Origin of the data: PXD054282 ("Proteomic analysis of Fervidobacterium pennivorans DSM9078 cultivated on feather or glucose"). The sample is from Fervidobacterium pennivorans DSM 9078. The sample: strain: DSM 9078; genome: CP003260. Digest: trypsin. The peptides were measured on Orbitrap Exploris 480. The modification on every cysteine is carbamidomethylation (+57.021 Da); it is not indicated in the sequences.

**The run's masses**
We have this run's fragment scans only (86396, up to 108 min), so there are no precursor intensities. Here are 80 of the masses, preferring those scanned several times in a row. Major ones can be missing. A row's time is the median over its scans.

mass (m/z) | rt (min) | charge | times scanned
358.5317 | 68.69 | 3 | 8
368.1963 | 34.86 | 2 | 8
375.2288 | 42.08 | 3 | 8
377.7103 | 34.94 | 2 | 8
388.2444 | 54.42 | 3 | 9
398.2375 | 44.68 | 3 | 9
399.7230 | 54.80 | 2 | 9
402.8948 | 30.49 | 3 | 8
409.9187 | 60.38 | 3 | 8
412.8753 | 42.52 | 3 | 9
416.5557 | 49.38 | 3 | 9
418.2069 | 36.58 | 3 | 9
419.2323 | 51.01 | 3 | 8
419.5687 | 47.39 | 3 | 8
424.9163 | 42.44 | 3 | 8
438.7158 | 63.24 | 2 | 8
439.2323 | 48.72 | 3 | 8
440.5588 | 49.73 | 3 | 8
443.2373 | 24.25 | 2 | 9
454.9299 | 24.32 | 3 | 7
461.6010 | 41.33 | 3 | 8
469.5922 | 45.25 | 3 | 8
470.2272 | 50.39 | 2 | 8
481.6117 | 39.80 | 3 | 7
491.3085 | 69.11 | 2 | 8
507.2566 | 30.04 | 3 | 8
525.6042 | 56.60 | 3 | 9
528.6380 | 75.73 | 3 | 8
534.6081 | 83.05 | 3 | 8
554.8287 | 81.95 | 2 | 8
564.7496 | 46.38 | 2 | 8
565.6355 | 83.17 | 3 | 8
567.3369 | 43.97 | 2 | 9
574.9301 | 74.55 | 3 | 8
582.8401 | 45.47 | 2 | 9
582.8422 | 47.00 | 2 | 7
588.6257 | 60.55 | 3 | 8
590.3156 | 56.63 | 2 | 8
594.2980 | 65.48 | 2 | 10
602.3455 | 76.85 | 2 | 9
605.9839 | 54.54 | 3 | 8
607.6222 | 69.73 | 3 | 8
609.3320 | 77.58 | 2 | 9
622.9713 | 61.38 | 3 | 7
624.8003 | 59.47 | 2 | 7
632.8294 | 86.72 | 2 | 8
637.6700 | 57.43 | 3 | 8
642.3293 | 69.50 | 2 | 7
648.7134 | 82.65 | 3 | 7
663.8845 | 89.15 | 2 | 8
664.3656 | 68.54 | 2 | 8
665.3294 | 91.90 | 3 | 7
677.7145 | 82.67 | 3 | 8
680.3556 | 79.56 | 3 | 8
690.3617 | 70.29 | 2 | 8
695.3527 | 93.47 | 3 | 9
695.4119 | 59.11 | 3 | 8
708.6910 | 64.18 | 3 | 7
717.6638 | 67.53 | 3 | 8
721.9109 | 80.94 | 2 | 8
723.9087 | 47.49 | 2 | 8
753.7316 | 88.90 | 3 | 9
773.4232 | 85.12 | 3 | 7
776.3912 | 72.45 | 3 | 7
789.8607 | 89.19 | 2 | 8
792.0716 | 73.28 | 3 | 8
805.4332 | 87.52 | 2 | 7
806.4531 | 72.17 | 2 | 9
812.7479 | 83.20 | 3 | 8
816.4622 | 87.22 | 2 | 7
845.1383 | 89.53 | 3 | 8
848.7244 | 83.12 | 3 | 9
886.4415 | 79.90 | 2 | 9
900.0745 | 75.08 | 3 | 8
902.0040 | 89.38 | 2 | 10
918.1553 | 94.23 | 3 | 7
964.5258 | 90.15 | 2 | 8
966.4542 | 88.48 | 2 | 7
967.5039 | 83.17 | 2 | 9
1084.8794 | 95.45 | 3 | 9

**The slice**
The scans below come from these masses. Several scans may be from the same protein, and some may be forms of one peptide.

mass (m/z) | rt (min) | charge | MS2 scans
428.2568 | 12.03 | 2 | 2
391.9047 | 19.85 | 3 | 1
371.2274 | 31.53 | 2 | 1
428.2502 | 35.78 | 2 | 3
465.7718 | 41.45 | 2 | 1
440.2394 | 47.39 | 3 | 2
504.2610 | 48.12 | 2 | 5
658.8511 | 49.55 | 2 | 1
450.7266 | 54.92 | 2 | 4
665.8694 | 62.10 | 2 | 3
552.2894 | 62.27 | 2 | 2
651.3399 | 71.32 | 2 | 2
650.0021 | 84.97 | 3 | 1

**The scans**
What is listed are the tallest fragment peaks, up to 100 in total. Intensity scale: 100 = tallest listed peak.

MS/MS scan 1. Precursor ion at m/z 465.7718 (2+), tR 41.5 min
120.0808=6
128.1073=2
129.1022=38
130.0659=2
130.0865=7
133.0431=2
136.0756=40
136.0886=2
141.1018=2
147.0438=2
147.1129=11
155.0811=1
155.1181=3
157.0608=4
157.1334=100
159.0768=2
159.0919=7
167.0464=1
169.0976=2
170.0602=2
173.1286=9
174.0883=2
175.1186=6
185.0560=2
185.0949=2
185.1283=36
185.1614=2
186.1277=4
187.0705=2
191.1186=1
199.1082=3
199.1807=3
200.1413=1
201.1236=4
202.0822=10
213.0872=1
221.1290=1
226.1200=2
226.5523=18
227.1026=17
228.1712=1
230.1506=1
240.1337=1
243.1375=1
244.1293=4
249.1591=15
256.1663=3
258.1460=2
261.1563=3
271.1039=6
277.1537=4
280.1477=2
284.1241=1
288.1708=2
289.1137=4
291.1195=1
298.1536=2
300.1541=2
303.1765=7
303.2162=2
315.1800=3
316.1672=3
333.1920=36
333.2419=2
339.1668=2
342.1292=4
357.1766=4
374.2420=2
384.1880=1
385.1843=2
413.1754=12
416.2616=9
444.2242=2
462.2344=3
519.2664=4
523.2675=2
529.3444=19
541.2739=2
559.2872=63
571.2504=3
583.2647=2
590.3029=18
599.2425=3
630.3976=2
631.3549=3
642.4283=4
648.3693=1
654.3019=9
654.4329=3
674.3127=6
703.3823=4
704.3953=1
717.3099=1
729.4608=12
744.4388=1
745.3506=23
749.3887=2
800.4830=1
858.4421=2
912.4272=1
Sequence: SNSILLGAR
How sure: fairly confident, 90%
Protein: NADH:ubiquinone oxidoreductase, NADH-binding (51 kD) subunit (Ferpe_1116, H9UCH4)
Peak annotations:
ion	m/z
a(2)	174.0883
y(1)	175.1186
b(2)-NH3	185.0560
b(2)	202.0822
b(3)-H2O	271.1039
b(3)	289.1137
y(3)	303.1765
b(4)-H2O	384.1880
y(4)	416.2616
y(5)	529.3444
y(6)	642.4283
y(7)	729.4608

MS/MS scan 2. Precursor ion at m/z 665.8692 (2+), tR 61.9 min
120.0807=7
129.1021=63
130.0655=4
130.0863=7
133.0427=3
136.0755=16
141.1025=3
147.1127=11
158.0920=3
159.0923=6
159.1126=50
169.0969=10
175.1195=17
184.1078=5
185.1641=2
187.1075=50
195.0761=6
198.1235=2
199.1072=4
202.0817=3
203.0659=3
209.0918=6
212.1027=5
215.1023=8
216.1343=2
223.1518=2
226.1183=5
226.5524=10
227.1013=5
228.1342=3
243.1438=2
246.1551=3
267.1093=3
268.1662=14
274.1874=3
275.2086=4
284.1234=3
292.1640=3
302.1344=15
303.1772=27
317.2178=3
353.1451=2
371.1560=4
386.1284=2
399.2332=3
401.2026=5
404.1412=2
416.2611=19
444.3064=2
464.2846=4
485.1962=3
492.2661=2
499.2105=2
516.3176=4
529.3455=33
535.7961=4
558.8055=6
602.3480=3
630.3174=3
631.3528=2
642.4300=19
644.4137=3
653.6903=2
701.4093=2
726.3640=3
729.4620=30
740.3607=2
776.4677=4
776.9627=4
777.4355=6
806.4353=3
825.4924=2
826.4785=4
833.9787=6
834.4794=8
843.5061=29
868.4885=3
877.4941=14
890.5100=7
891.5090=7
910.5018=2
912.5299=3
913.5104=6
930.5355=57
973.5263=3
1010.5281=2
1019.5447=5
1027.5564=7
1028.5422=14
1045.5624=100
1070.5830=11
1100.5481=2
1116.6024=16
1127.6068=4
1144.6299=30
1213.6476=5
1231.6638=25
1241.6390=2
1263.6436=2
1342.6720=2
Compared with scan 1, the neutral mass is about 400.19 Da heavier. The peaks in common include that scan's y(1), y(3), y(4), y(5), y(6) and y(7).
Sequence: VSVDSNSILLGAR
How sure: confident, 99%
Protein: NADH:ubiquinone oxidoreductase, NADH-binding (51 kD) subunit (Ferpe_1116, H9UCH4)
Peak annotations:
ion	m/z
y(1)-NH3	158.0920
a(2)	159.1126
b(2)-H2O	169.0969
y(1)	175.1195
b(2)	187.1075
internal SN	202.0817
internal DS	203.0659
internal VD	215.1023
y(2)	246.1551
b(3)-H2O	268.1662
internal SVD-H2O	284.1234
internal SVD	302.1344
y(3)	303.1772
y(4)-NH3	399.2332
b(4)	401.2026
internal DSNS	404.1412
y(4)	416.2611
y(5)	529.3455
y(6)	642.4300
y(7)	729.4620
y(8)-H2O	825.4924
y(8)-NH3	826.4785
y(8)	843.5061
y(9)-H2O	912.5299
y(9)-NH3	913.5104
y(9)	930.5355
y(10)-H2O	1027.5564
y(10)	1045.5624
y(11)-NH3	1127.6068
y(11)	1144.6299
y(12)-H2O	1213.6476
y(12)	1231.6638

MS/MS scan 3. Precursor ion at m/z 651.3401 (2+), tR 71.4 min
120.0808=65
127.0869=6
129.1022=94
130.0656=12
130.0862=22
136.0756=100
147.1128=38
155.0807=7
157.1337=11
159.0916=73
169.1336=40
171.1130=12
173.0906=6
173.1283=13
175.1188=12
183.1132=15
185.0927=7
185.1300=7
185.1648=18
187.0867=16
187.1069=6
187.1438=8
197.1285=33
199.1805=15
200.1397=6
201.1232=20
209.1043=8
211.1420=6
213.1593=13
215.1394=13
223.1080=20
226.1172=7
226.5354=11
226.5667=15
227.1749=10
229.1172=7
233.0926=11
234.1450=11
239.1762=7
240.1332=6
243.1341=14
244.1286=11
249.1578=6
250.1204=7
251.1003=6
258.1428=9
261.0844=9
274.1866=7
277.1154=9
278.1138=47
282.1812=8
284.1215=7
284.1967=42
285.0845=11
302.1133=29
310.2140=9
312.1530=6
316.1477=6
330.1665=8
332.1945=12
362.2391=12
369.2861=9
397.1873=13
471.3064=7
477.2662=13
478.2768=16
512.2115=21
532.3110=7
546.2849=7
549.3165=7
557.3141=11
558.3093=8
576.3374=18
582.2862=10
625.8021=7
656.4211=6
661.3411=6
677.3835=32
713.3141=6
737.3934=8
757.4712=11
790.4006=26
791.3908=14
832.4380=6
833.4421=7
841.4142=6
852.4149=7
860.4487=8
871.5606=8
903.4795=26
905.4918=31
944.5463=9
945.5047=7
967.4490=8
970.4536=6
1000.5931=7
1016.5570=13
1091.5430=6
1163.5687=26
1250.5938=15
Sequence: [-17.0265]-QVWDLTVDKSK
How sure: confident, 99%
Protein: NADH:ubiquinone oxidoreductase, NADH-binding (51 kD) subunit (Ferpe_1116, H9UCH4)
Peak annotations:
ion	m/z
y(1)-H2O	129.1022
y(1)-NH3	130.0862
y(1)	147.1128
immonium W	159.0916
a(2)	183.1132
y(2)	234.1450
y(3)	362.2391
b(3)	397.1873
y(4)	477.2662
b(4)	512.2115
y(9)++	546.2849
y(5)	576.3374
y(6)	677.3835
y(8)	905.4918
Likely co-fragmented peptide: LGLLIEETVNAK (2+), giving b(2) 171.1130, b(3) 284.1967, y(3) 332.1945, y(5) 532.3110, y(8) 903.4795, y(9) 1016.5570

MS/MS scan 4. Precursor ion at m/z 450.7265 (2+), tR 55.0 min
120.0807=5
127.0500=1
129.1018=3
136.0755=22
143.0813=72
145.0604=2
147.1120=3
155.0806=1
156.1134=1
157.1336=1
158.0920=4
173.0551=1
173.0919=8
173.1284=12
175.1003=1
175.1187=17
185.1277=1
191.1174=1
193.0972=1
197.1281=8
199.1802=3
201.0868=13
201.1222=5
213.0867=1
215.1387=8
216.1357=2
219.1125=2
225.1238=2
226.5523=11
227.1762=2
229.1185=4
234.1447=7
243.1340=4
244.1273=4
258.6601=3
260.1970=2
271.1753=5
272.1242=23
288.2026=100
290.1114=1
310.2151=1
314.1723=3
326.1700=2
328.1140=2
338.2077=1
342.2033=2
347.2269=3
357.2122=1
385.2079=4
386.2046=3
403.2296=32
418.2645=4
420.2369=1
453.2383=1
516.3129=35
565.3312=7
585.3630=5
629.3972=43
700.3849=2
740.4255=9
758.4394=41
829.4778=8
Sequence: DGYFALSK
How sure: fairly confident, 90%
Protein: NADH:ubiquinone oxidoreductase, NADH-binding (51 kD) subunit (Ferpe_1116, H9UCH4)
Peak annotations:
ion	m/z
immonium F	120.0807
y(1)-H2O	129.1018
immonium Y	136.0755
a(2)	145.0604
y(1)	147.1120
b(2)	173.0551
y(4)-NH3++	201.1222
y(2)-H2O	216.1357
y(2)	234.1447
y(3)	347.2269
y(4)	418.2645
y(5)	565.3312
Likely co-fragmented peptide: AAELIDLR (2+), giving b(2) 143.0813, y(1) 175.1187, b(3) 272.1242, y(2) 288.2026, b(4) 385.2079, y(3) 403.2296, y(4) 516.3129, y(5) 629.3972, y(6) 758.4394, y(7) 829.4778

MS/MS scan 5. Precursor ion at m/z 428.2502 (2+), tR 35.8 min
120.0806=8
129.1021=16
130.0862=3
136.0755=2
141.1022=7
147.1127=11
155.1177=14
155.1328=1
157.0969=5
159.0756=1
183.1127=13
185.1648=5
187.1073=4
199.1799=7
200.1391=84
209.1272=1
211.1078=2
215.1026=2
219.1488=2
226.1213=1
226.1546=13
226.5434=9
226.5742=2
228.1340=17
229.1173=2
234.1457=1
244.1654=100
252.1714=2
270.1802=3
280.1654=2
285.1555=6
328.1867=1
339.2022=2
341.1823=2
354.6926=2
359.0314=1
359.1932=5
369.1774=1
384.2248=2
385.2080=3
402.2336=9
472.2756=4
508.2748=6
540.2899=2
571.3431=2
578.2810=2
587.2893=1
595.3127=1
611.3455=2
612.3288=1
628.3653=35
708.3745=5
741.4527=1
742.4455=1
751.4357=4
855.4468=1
Sequence: NIGVIDPK
How sure: confident, 99%
Protein: NADH:ubiquinone oxidoreductase, NADH-binding (51 kD) subunit (Ferpe_1116, H9UCH4)
Peak annotations:
ion	m/z
y(1)-H2O	129.1021
y(1)-NH3	130.0862
y(1)	147.1127
internal GV	157.0969
a(2)	200.1391
b(2)-NH3	211.1078
y(2)-H2O	226.1546
b(2)	228.1340
internal ID	229.1173
y(2)	244.1654
internal IGV	270.1802
b(3)	285.1555
y(3)-H2O	341.1823
y(3)	359.1932
b(4)	384.2248
internal GVID	385.2080
y(4)	472.2756
y(5)	571.3431
b(6)-NH3	595.3127
y(6)-NH3	611.3455
b(6)	612.3288
y(6)	628.3653
y(7)	741.4527
Likely co-fragmented peptide: IVDVFPAHQQK (3+), giving b(3) 328.1867, y(4) 540.2899, y(6) 708.3745, y(7) 855.4468

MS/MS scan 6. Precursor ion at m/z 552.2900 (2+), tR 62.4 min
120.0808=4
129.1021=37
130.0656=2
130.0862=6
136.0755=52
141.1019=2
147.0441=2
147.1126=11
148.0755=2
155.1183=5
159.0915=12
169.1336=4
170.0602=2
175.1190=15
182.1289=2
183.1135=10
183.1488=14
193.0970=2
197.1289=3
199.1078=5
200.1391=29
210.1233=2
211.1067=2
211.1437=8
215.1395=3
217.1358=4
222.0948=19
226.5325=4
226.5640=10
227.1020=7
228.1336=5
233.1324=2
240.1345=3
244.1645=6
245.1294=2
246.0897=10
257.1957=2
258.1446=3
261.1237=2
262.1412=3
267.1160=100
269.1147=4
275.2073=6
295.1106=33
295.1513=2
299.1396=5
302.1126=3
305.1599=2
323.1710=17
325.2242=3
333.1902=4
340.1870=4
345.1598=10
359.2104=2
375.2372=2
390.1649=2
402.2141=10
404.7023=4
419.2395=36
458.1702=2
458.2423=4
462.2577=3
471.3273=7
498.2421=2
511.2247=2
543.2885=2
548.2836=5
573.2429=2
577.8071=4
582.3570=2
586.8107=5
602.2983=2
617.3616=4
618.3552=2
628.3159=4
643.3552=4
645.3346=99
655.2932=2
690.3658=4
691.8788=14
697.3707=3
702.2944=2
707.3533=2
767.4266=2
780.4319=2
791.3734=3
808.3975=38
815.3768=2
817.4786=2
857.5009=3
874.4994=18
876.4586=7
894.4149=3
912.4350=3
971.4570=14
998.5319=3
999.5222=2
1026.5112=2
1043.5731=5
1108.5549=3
Sequence: QVWDLTVDK
How sure: fairly confident, 90%
Protein: NADH:ubiquinone oxidoreductase, NADH-binding (51 kD) subunit (Ferpe_1116, H9UCH4)
Peak annotations:
ion	m/z
y(1)-H2O	129.1021
y(1)-NH3	130.0862
y(1)	147.1126
immonium W	159.0915
a(2)	200.1391
b(2)-H2O	210.1233
b(2)-NH3	211.1067
b(2)	228.1336
y(2)	262.1412
y(4)	462.2577
b(4)-H2O	511.2247
precursor-H2O++	543.2885
y(6)	690.3658
y(7)	876.4586
Likely co-fragmented peptide: MYYPEPFR (2+), giving y(1) 175.1190, b(2) 295.1106, y(3) 419.2395, y(4) 548.2836, y(5) 645.3346, y(6) 808.3975, y(7) 971.4570

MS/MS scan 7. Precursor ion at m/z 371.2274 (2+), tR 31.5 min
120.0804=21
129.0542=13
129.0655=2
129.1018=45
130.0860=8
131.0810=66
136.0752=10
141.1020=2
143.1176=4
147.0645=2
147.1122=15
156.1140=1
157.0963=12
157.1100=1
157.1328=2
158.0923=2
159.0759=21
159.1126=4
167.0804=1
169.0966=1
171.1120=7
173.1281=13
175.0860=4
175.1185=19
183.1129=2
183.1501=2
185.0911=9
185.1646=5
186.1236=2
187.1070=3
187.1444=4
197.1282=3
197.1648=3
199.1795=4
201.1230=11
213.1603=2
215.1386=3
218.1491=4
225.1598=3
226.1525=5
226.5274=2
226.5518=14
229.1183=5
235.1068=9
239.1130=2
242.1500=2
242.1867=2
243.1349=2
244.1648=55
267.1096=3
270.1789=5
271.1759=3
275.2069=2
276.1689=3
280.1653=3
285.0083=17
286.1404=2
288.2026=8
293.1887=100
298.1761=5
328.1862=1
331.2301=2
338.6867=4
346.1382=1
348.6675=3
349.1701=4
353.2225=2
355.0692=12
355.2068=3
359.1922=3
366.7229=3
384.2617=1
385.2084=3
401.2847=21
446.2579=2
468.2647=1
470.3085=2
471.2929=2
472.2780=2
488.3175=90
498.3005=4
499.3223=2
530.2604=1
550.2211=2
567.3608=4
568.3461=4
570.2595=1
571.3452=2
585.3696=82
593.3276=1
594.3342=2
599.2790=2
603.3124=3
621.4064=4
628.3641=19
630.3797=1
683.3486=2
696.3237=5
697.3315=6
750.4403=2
Relative to scan 5, this peptide measures about 114.05 Da lighter. The peaks in common include that scan's y(1), y(2), y(3), y(4), y(5) and y(6). Moved by the same mass: that scan's b(3) to 171.1120 (b(2) here), b(4) to 270.1789 (b(3) here).
Sequence: IGVIDPK
How sure: fairly confident, 90%
Protein: NADH:ubiquinone oxidoreductase, NADH-binding (51 kD) subunit (Ferpe_1116, H9UCH4)
Peak annotations:
ion	m/z
y(1)-H2O	129.1018
y(1)-NH3	130.0860
a(2)	143.1176
y(1)	147.1122
b(2)	171.1120
y(2)-H2O	226.1525
a(3)	242.1867
y(2)	244.1648
b(3)	270.1789
y(3)	359.1922
y(4)	472.2780
y(5)	571.3452
y(6)	628.3641

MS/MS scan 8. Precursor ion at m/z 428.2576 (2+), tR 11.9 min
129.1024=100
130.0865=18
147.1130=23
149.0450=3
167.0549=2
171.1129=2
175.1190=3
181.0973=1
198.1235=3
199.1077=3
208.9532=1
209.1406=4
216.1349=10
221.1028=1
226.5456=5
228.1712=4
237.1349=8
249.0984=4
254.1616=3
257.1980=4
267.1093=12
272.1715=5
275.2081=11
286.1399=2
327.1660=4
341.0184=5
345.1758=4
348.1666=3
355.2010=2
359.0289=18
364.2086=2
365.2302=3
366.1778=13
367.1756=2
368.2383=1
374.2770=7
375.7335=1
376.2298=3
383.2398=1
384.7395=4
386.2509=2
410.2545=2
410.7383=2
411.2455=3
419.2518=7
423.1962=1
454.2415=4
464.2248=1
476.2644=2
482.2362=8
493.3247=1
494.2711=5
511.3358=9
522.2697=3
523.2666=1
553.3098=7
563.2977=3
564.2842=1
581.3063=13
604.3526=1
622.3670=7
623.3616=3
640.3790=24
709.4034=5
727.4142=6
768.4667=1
Sequence: SKEHVKK
How sure: confident, 99%
Protein: NADH:ubiquinone oxidoreductase, NADH-binding (51 kD) subunit (Ferpe_1116, H9UCH4)
Peak annotations:
ion	m/z
y(1)-H2O	129.1024
y(1)-NH3	130.0865
y(1)	147.1130
b(2)-H2O	198.1235
b(2)-NH3	199.1077
internal HV-CO	209.1406
b(2)	216.1349
internal VK	228.1712
internal HV	237.1349
internal EH-H2O	249.0984
y(2)-H2O	257.1980
internal EH	267.1093
y(2)	275.2081
b(3)-H2O	327.1660
b(3)	345.1758
internal EHV-H2O	348.1666
b(6)++	355.2010
internal HVK	365.2302
internal EHV	366.1778
y(3)	374.2770
y(6)-H2O++	375.7335
y(6)-NH3++	376.2298
y(6)++	384.7395
precursor-H2O++	419.2518
a(4)	454.2415
b(4)-H2O	464.2248
b(4)	482.2362
y(4)-H2O	493.3247
internal KEHV	494.2711
y(4)	511.3358
a(5)	553.3098
b(5)-H2O	563.2977
b(5)-NH3	564.2842
b(5)	581.3063
y(5)-H2O	622.3670
y(5)	640.3790
b(6)	709.4034
y(6)	768.4667

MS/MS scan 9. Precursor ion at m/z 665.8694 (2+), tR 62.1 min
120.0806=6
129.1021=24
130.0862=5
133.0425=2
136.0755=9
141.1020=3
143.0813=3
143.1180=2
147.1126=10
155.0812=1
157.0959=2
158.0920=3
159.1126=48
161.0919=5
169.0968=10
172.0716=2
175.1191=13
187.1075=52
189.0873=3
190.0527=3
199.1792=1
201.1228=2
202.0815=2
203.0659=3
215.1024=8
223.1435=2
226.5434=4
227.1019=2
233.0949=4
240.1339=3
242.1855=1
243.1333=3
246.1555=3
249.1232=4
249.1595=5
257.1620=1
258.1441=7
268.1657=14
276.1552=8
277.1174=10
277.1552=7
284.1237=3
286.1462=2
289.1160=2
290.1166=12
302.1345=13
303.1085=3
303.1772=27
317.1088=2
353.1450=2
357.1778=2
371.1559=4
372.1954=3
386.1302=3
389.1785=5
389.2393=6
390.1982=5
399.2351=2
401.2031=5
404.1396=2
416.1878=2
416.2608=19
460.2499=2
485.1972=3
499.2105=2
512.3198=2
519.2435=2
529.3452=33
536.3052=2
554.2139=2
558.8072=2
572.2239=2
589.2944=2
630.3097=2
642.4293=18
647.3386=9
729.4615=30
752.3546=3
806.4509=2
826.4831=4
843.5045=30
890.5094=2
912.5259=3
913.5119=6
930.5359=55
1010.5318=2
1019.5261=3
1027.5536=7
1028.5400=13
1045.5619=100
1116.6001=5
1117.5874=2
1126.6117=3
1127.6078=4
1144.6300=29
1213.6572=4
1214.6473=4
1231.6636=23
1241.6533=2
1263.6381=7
The same precursor as scan 2 and at about the same time. Shared peaks include scan 2's y(5), y(6), y(7), y(8), y(9), y(10), y(11) and y(12).
Sequence: VSVDSNSILLGAR
How sure: confident, 99%
Protein: NADH:ubiquinone oxidoreductase, NADH-binding (51 kD) subunit (Ferpe_1116, H9UCH4)
Peak annotations:
ion	m/z
y(1)-NH3	158.0920
a(2)	159.1126
b(2)-H2O	169.0968
y(1)	175.1191
b(2)	187.1075
internal SI	201.1228
internal SN	202.0815
internal DS	203.0659
internal VD	215.1024
y(2)	246.1555
b(3)-H2O	268.1657
internal SVD-H2O	284.1237
internal SNS	289.1160
internal SVD	302.1345
y(3)	303.1772
internal DSN	317.1088
y(4)-NH3	399.2351
b(4)	401.2031
internal DSNS	404.1396
y(4)	416.2608
y(5)-NH3	512.3198
y(5)	529.3452
y(6)	642.4293
y(7)	729.4615
y(8)-NH3	826.4831
y(8)	843.5045
y(9)-H2O	912.5259
y(9)-NH3	913.5119
y(9)	930.5359
y(10)-H2O	1027.5536
y(10)-NH3	1028.5400
y(10)	1045.5619
y(11)-H2O	1126.6117
y(11)-NH3	1127.6078
y(11)	1144.6300
y(12)-H2O	1213.6572
y(12)-NH3	1214.6473
y(12)	1231.6636

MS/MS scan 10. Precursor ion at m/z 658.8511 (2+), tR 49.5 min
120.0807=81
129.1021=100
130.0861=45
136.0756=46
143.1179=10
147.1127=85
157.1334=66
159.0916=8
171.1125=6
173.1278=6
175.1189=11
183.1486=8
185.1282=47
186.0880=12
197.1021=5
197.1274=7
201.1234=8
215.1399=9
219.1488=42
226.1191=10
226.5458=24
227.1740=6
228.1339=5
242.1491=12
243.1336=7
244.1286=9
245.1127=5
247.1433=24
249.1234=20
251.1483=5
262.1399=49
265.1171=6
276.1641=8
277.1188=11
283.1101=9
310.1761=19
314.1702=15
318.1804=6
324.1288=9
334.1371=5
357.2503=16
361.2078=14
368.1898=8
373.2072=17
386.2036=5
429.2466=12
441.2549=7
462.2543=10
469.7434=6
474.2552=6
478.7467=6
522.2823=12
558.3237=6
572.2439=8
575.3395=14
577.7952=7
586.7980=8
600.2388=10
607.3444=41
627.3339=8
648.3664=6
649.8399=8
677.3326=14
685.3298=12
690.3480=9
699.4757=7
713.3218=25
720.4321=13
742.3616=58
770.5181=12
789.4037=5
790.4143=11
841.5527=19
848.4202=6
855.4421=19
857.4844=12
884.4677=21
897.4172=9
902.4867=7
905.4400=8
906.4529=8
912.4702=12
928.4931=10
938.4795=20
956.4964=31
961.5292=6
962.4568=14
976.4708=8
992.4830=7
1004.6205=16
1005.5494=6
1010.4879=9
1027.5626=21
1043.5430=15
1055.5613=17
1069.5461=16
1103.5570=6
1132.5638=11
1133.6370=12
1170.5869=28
Relative to scan 6, the neutral mass is about 213.12 Da heavier. Shared peaks include that scan's y(1), y(2) and y(4). Moved by the same mass: that scan's b(2) to 441.2549 (b(4) here).
Sequence: GRQVWDLTVDK
How sure: confident, 99%
Protein: NADH:ubiquinone oxidoreductase, NADH-binding (51 kD) subunit (Ferpe_1116, H9UCH4)
Peak annotations:
ion	m/z
y(1)-H2O	129.1021
y(1)-NH3	130.0861
y(1)	147.1127
immonium W	159.0916
b(2)-NH3	197.1021
y(2)-H2O	244.1286
y(2)-NH3	245.1127
y(2)	262.1399
b(5)++	314.1702
y(3)	361.2078
b(4)	441.2549
y(4)	462.2543
b(8)-H2O++	469.7434
b(8)++	478.7467
y(5)	575.3395
b(5)	627.3339
precursor-H2O++	649.8399
b(6)	742.3616
b(7)	855.4421
a(8)	928.4931
b(8)-H2O	938.4795
b(8)	956.4964
a(9)	1027.5626
b(9)	1055.5613
y(9)	1103.5570
b(10)	1170.5869

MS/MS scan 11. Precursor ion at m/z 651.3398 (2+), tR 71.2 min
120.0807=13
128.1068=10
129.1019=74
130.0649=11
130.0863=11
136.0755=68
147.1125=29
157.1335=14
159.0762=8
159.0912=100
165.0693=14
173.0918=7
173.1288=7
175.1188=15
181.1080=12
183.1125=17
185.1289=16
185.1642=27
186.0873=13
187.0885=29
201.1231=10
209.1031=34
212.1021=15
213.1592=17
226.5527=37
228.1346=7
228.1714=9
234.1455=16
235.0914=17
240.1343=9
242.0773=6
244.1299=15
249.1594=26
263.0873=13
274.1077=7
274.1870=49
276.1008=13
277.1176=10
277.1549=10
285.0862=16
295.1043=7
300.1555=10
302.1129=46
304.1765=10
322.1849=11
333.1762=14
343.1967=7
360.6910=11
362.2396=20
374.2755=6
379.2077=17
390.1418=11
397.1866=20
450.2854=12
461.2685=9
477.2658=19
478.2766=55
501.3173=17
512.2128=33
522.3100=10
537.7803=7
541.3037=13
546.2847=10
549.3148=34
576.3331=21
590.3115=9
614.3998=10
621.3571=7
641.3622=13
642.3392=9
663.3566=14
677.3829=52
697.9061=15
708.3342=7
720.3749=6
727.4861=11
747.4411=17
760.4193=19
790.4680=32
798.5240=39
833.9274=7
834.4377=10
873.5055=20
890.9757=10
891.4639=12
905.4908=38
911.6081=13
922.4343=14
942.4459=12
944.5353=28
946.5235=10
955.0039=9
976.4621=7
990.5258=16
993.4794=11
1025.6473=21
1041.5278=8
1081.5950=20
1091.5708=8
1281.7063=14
The same precursor as scan 3 and at about the same time. The peaks in common include scan 3's y(1), y(2), y(3), y(4), y(5), y(6), y(8) and y(9)++.
Sequence: [-17.0265]-QVWDLTVDKSK
How sure: confident, 99%
Protein: NADH:ubiquinone oxidoreductase, NADH-binding (51 kD) subunit (Ferpe_1116, H9UCH4)
Peak annotations:
ion	m/z
y(1)-H2O	129.1019
y(1)-NH3	130.0863
y(1)	147.1125
immonium W	159.0912
a(2)	183.1125
y(2)	234.1455
internal VDK	343.1967
y(3)	362.2396
b(3)	397.1866
y(4)	477.2658
b(4)	512.2128
y(9)-NH3++	537.7803
y(9)++	546.2847
y(5)	576.3331
precursor-H2O++	642.3392
y(6)	677.3829
b(6)-H2O	708.3342
y(7)	790.4680
y(8)	905.4908
b(8)-H2O	922.4343
y(9)	1091.5708

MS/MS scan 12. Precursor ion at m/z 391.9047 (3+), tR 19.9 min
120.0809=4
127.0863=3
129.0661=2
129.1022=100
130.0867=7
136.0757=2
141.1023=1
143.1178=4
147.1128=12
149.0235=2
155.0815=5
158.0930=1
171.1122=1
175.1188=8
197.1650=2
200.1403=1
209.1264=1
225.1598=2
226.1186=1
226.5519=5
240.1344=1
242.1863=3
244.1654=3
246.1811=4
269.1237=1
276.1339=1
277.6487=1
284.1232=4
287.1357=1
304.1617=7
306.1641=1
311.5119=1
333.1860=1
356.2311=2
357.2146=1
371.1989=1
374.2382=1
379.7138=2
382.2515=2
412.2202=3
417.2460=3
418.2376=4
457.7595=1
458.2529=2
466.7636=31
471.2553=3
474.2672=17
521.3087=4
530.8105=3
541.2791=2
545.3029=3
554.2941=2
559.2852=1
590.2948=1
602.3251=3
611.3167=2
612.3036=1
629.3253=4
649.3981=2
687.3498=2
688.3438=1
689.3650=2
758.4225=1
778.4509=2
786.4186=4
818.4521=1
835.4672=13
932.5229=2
Sequence: LKPGEKFQVK
How sure: confident, 99%
Protein: NADH:ubiquinone oxidoreductase, NADH-binding (51 kD) subunit (Ferpe_1116, H9UCH4)
Peak annotations:
ion	m/z
immonium F	120.0809
y(1)-H2O	129.1022
y(1)-NH3	130.0867
y(1)	147.1128
b(2)-NH3	225.1598
b(2)	242.1863
y(2)	246.1811
internal PGE	284.1232
y(8)+++	311.5119
y(3)-H2O	356.2311
y(3)-NH3	357.2146
y(3)	374.2382
internal KPGE	412.2202
y(7)++	418.2376
y(8)-H2O++	457.7595
y(8)-NH3++	458.2529
y(8)++	466.7636
y(4)	521.3087
y(9)++	530.8105
internal PGEKF	559.2852
y(5)	649.3981
internal PGEKFQ	687.3498
y(6)	778.4509
y(7)	835.4672
y(8)	932.5229

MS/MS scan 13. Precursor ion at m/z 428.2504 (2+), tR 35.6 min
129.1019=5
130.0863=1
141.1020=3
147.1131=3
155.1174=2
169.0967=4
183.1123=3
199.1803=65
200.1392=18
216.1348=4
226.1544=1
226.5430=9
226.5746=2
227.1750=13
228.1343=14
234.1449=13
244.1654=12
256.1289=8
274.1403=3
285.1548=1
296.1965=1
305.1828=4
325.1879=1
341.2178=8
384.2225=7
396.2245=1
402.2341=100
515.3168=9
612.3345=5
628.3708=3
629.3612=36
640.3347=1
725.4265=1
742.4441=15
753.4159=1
The same precursor as scan 5 and at about the same time. Shared peaks include scan 5's b(2), b(3), b(4), b(6), y(1), y(2) and y(6).
Sequence: NIGVIDPK
How sure: confident, 99%
Protein: NADH:ubiquinone oxidoreductase, NADH-binding (51 kD) subunit (Ferpe_1116, H9UCH4)
Peak annotations:
ion	m/z
y(1)-H2O	129.1019
y(1)-NH3	130.0863
y(1)	147.1131
a(2)	200.1392
y(2)-H2O	226.1544
b(2)	228.1343
y(2)	244.1654
b(3)	285.1548
b(4)	384.2225
b(6)	612.3345
y(6)	628.3708
Likely co-fragmented peptide: IINIPASK (2+), giving b(2) 227.1750, y(2) 234.1449, y(3) 305.1828, b(3) 341.2178, y(4) 402.2341, y(5) 515.3168, y(6) 629.3612, y(7) 742.4441

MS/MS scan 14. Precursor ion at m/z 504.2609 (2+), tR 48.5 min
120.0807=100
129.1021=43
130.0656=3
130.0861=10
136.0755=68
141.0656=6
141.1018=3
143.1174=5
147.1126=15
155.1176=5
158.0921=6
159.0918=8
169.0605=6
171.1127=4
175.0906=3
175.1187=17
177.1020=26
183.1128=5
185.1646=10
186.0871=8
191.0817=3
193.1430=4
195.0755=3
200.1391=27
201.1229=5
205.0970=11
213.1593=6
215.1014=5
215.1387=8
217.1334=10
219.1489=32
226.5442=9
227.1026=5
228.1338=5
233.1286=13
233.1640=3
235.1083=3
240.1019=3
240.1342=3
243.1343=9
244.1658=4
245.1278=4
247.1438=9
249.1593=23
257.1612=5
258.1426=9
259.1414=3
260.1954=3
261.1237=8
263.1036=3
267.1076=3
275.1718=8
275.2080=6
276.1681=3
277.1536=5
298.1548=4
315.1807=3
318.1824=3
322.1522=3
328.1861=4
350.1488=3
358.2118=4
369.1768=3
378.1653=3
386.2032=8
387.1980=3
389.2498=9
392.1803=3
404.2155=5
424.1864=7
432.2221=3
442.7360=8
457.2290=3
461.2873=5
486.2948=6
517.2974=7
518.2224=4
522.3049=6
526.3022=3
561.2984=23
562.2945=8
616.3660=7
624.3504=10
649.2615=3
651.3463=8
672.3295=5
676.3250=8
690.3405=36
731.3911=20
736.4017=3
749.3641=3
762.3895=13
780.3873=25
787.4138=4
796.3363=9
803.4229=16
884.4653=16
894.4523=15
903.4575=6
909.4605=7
Sequence: NIEEYIAR
How sure: fairly confident, 95%
Protein: NADH:ubiquinone oxidoreductase, NADH-binding (51 kD) subunit (Ferpe_1116, H9UCH4)
Peak annotations:
ion	m/z
immonium Y	136.0755
y(1)-NH3	158.0921
y(1)	175.1187
a(2)	200.1391
b(2)	228.1338
y(4)	522.3049
y(5)	651.3463
y(6)	780.3873

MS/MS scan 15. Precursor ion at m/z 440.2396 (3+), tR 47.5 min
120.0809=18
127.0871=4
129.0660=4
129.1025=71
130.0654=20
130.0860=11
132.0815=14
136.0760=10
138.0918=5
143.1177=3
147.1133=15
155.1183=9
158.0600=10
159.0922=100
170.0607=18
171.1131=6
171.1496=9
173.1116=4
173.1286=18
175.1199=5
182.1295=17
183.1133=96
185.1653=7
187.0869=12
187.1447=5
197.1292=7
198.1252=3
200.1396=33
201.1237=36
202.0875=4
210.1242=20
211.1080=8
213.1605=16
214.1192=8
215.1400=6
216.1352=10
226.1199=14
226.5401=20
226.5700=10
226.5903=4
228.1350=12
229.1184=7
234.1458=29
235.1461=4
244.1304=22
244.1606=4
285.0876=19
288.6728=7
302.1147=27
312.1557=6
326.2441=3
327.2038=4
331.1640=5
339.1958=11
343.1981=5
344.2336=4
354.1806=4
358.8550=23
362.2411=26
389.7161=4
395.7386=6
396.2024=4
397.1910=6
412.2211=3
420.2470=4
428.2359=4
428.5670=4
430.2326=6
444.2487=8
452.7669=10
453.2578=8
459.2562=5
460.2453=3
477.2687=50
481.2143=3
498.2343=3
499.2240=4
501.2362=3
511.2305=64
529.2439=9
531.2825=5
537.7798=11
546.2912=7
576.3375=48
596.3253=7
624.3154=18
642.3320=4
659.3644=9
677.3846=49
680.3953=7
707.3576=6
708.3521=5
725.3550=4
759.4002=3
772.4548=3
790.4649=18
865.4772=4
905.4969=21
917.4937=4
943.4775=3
Against scan 3, the neutral mass is about 17.03 Da heavier. Recurring here: scan 3's y(1), y(2), y(3), y(4), y(5), y(6), y(8) and y(9)++. Shifted by that mass: scan 3's b(4) to 529.2439.
Sequence: QVWDLTVDKSK
How sure: confident, 99%
Protein: NADH:ubiquinone oxidoreductase, NADH-binding (51 kD) subunit (Ferpe_1116, H9UCH4)
Peak annotations:
ion	m/z
y(1)-H2O	129.1025
y(1)-NH3	130.0860
y(1)	147.1133
immonium W	159.0922
y(3)-NH3++	173.1116
internal TV-CO	173.1286
internal TV-H2O	183.1133
internal LT-CO	187.1447
internal LT-H2O	197.1292
a(2)	200.1396
internal TV	201.1237
b(2)-H2O	210.1242
b(2)-NH3	211.1080
internal LT	215.1400
y(2)-H2O	216.1352
b(2)	228.1350
internal DL	229.1184
y(2)	234.1458
internal DK	244.1304
y(5)++	288.6728
internal WD	302.1147
internal DKS	331.1640
y(6)++	339.1958
internal VDK	343.1981
y(3)-H2O	344.2336
y(3)	362.2411
y(7)++	395.7386
b(3)-H2O	396.2024
b(3)-NH3	397.1910
internal VDKS	430.2326
y(8)-H2O++	444.2487
y(4)-H2O	459.2562
y(4)-NH3	460.2453
y(4)	477.2687
b(4)-H2O	511.2305
b(4)	529.2439
y(9)-NH3++	537.7798
y(9)++	546.2912
y(5)	576.3375
b(5)-H2O	624.3154
b(5)	642.3320
y(6)	677.3846
y(7)-H2O	772.4548
y(7)	790.4649
y(8)	905.4969

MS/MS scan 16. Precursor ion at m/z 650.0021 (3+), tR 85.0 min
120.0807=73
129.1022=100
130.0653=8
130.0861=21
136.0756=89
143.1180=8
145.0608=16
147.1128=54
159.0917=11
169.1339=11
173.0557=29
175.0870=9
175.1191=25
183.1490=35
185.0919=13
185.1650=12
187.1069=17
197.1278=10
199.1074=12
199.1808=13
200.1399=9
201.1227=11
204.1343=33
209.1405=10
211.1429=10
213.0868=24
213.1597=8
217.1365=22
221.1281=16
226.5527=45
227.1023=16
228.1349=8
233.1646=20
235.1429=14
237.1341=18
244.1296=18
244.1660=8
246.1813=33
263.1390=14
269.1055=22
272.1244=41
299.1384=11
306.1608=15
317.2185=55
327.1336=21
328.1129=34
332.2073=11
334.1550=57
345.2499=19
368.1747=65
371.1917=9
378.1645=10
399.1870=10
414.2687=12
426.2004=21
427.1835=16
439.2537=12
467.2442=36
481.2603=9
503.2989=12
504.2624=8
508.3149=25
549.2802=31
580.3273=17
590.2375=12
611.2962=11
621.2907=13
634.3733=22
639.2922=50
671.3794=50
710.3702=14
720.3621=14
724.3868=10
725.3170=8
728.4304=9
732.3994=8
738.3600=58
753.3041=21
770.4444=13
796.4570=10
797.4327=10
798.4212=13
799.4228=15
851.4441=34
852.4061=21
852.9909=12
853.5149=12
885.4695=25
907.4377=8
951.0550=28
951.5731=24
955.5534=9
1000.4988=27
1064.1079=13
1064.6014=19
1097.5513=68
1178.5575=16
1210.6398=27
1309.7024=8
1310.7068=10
Sequence: DGVVMHVLPDDVYYVVK
How sure: confident, 99%
Protein: NADH:ubiquinone oxidoreductase, NADH-binding (51 kD) subunit (Ferpe_1116, H9UCH4)
Peak annotations:
ion	m/z
y(1)-H2O	129.1022
y(1)-NH3	130.0861
immonium Y	136.0756
a(2)	145.0608
y(1)	147.1128
b(2)	173.0557
a(3)	244.1296
y(2)	246.1813
b(3)	272.1244
internal PDD	328.1129
y(3)	345.2499
internal VMH	368.1747
b(4)	371.1917
internal DVY	378.1645
internal VYY	426.2004
internal PDDV	427.1835
internal VVMH	467.2442
internal MHVL	481.2603
y(4)	508.3149
y(9)++	549.2802
a(6)	611.2962
b(6)	639.2922
y(5)	671.3794
a(7)	710.3702
b(7)	738.3600
internal PDDVYY	753.3041
y(6)	770.4444
b(8)	851.4441
y(7)	885.4695
y(8)	1000.4988
y(9)	1097.5513
b(11)	1178.5575
y(10)	1210.6398
y(11)	1309.7024
y(11) M+1	1310.7068

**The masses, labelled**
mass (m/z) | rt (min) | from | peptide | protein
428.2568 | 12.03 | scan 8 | SKEHVKK | NADH:ubiquinone oxidoreductase, NADH-binding (51 kD) subunit (H9UCH4)
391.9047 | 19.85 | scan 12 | LKPGEKFQVK | NADH:ubiquinone oxidoreductase, NADH-binding (51 kD) subunit (H9UCH4)
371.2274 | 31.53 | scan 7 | IGVIDPK | NADH:ubiquinone oxidoreductase, NADH-binding (51 kD) subunit (H9UCH4)
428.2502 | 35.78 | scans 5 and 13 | NIGVIDPK | NADH:ubiquinone oxidoreductase, NADH-binding (51 kD) subunit (H9UCH4)
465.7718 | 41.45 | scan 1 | SNSILLGAR | NADH:ubiquinone oxidoreductase, NADH-binding (51 kD) subunit (H9UCH4)
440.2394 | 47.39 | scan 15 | QVWDLTVDKSK | NADH:ubiquinone oxidoreductase, NADH-binding (51 kD) subunit (H9UCH4)
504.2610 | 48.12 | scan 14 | NIEEYIAR | NADH:ubiquinone oxidoreductase, NADH-binding (51 kD) subunit (H9UCH4)
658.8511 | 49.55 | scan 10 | GRQVWDLTVDK | NADH:ubiquinone oxidoreductase, NADH-binding (51 kD) subunit (H9UCH4)
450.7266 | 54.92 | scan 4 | DGYFALSK | NADH:ubiquinone oxidoreductase, NADH-binding (51 kD) subunit (H9UCH4)
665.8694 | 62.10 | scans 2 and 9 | VSVDSNSILLGAR | NADH:ubiquinone oxidoreductase, NADH-binding (51 kD) subunit (H9UCH4)
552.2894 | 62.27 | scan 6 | QVWDLTVDK | NADH:ubiquinone oxidoreductase, NADH-binding (51 kD) subunit (H9UCH4)
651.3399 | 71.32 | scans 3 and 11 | [-17.0265]-QVWDLTVDKSK | NADH:ubiquinone oxidoreductase, NADH-binding (51 kD) subunit (H9UCH4)
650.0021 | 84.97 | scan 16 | DGVVMHVLPDDVYYVVK | NADH:ubiquinone oxidoreductase, NADH-binding (51 kD) subunit (H9UCH4)

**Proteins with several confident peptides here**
- Scans 1, 2, 3, 4, 5, 6, 7, 8, 9, 10, 11, 12, 13, 14, 15 and 16: 12 peptides of NADH:ubiquinone oxidoreductase, NADH-binding (51 kD) subunit (Ferpe_1116, H9UCH4). These scans cover residues 8-20, 51-74, 83-105 and 113-136 of its 537 residues.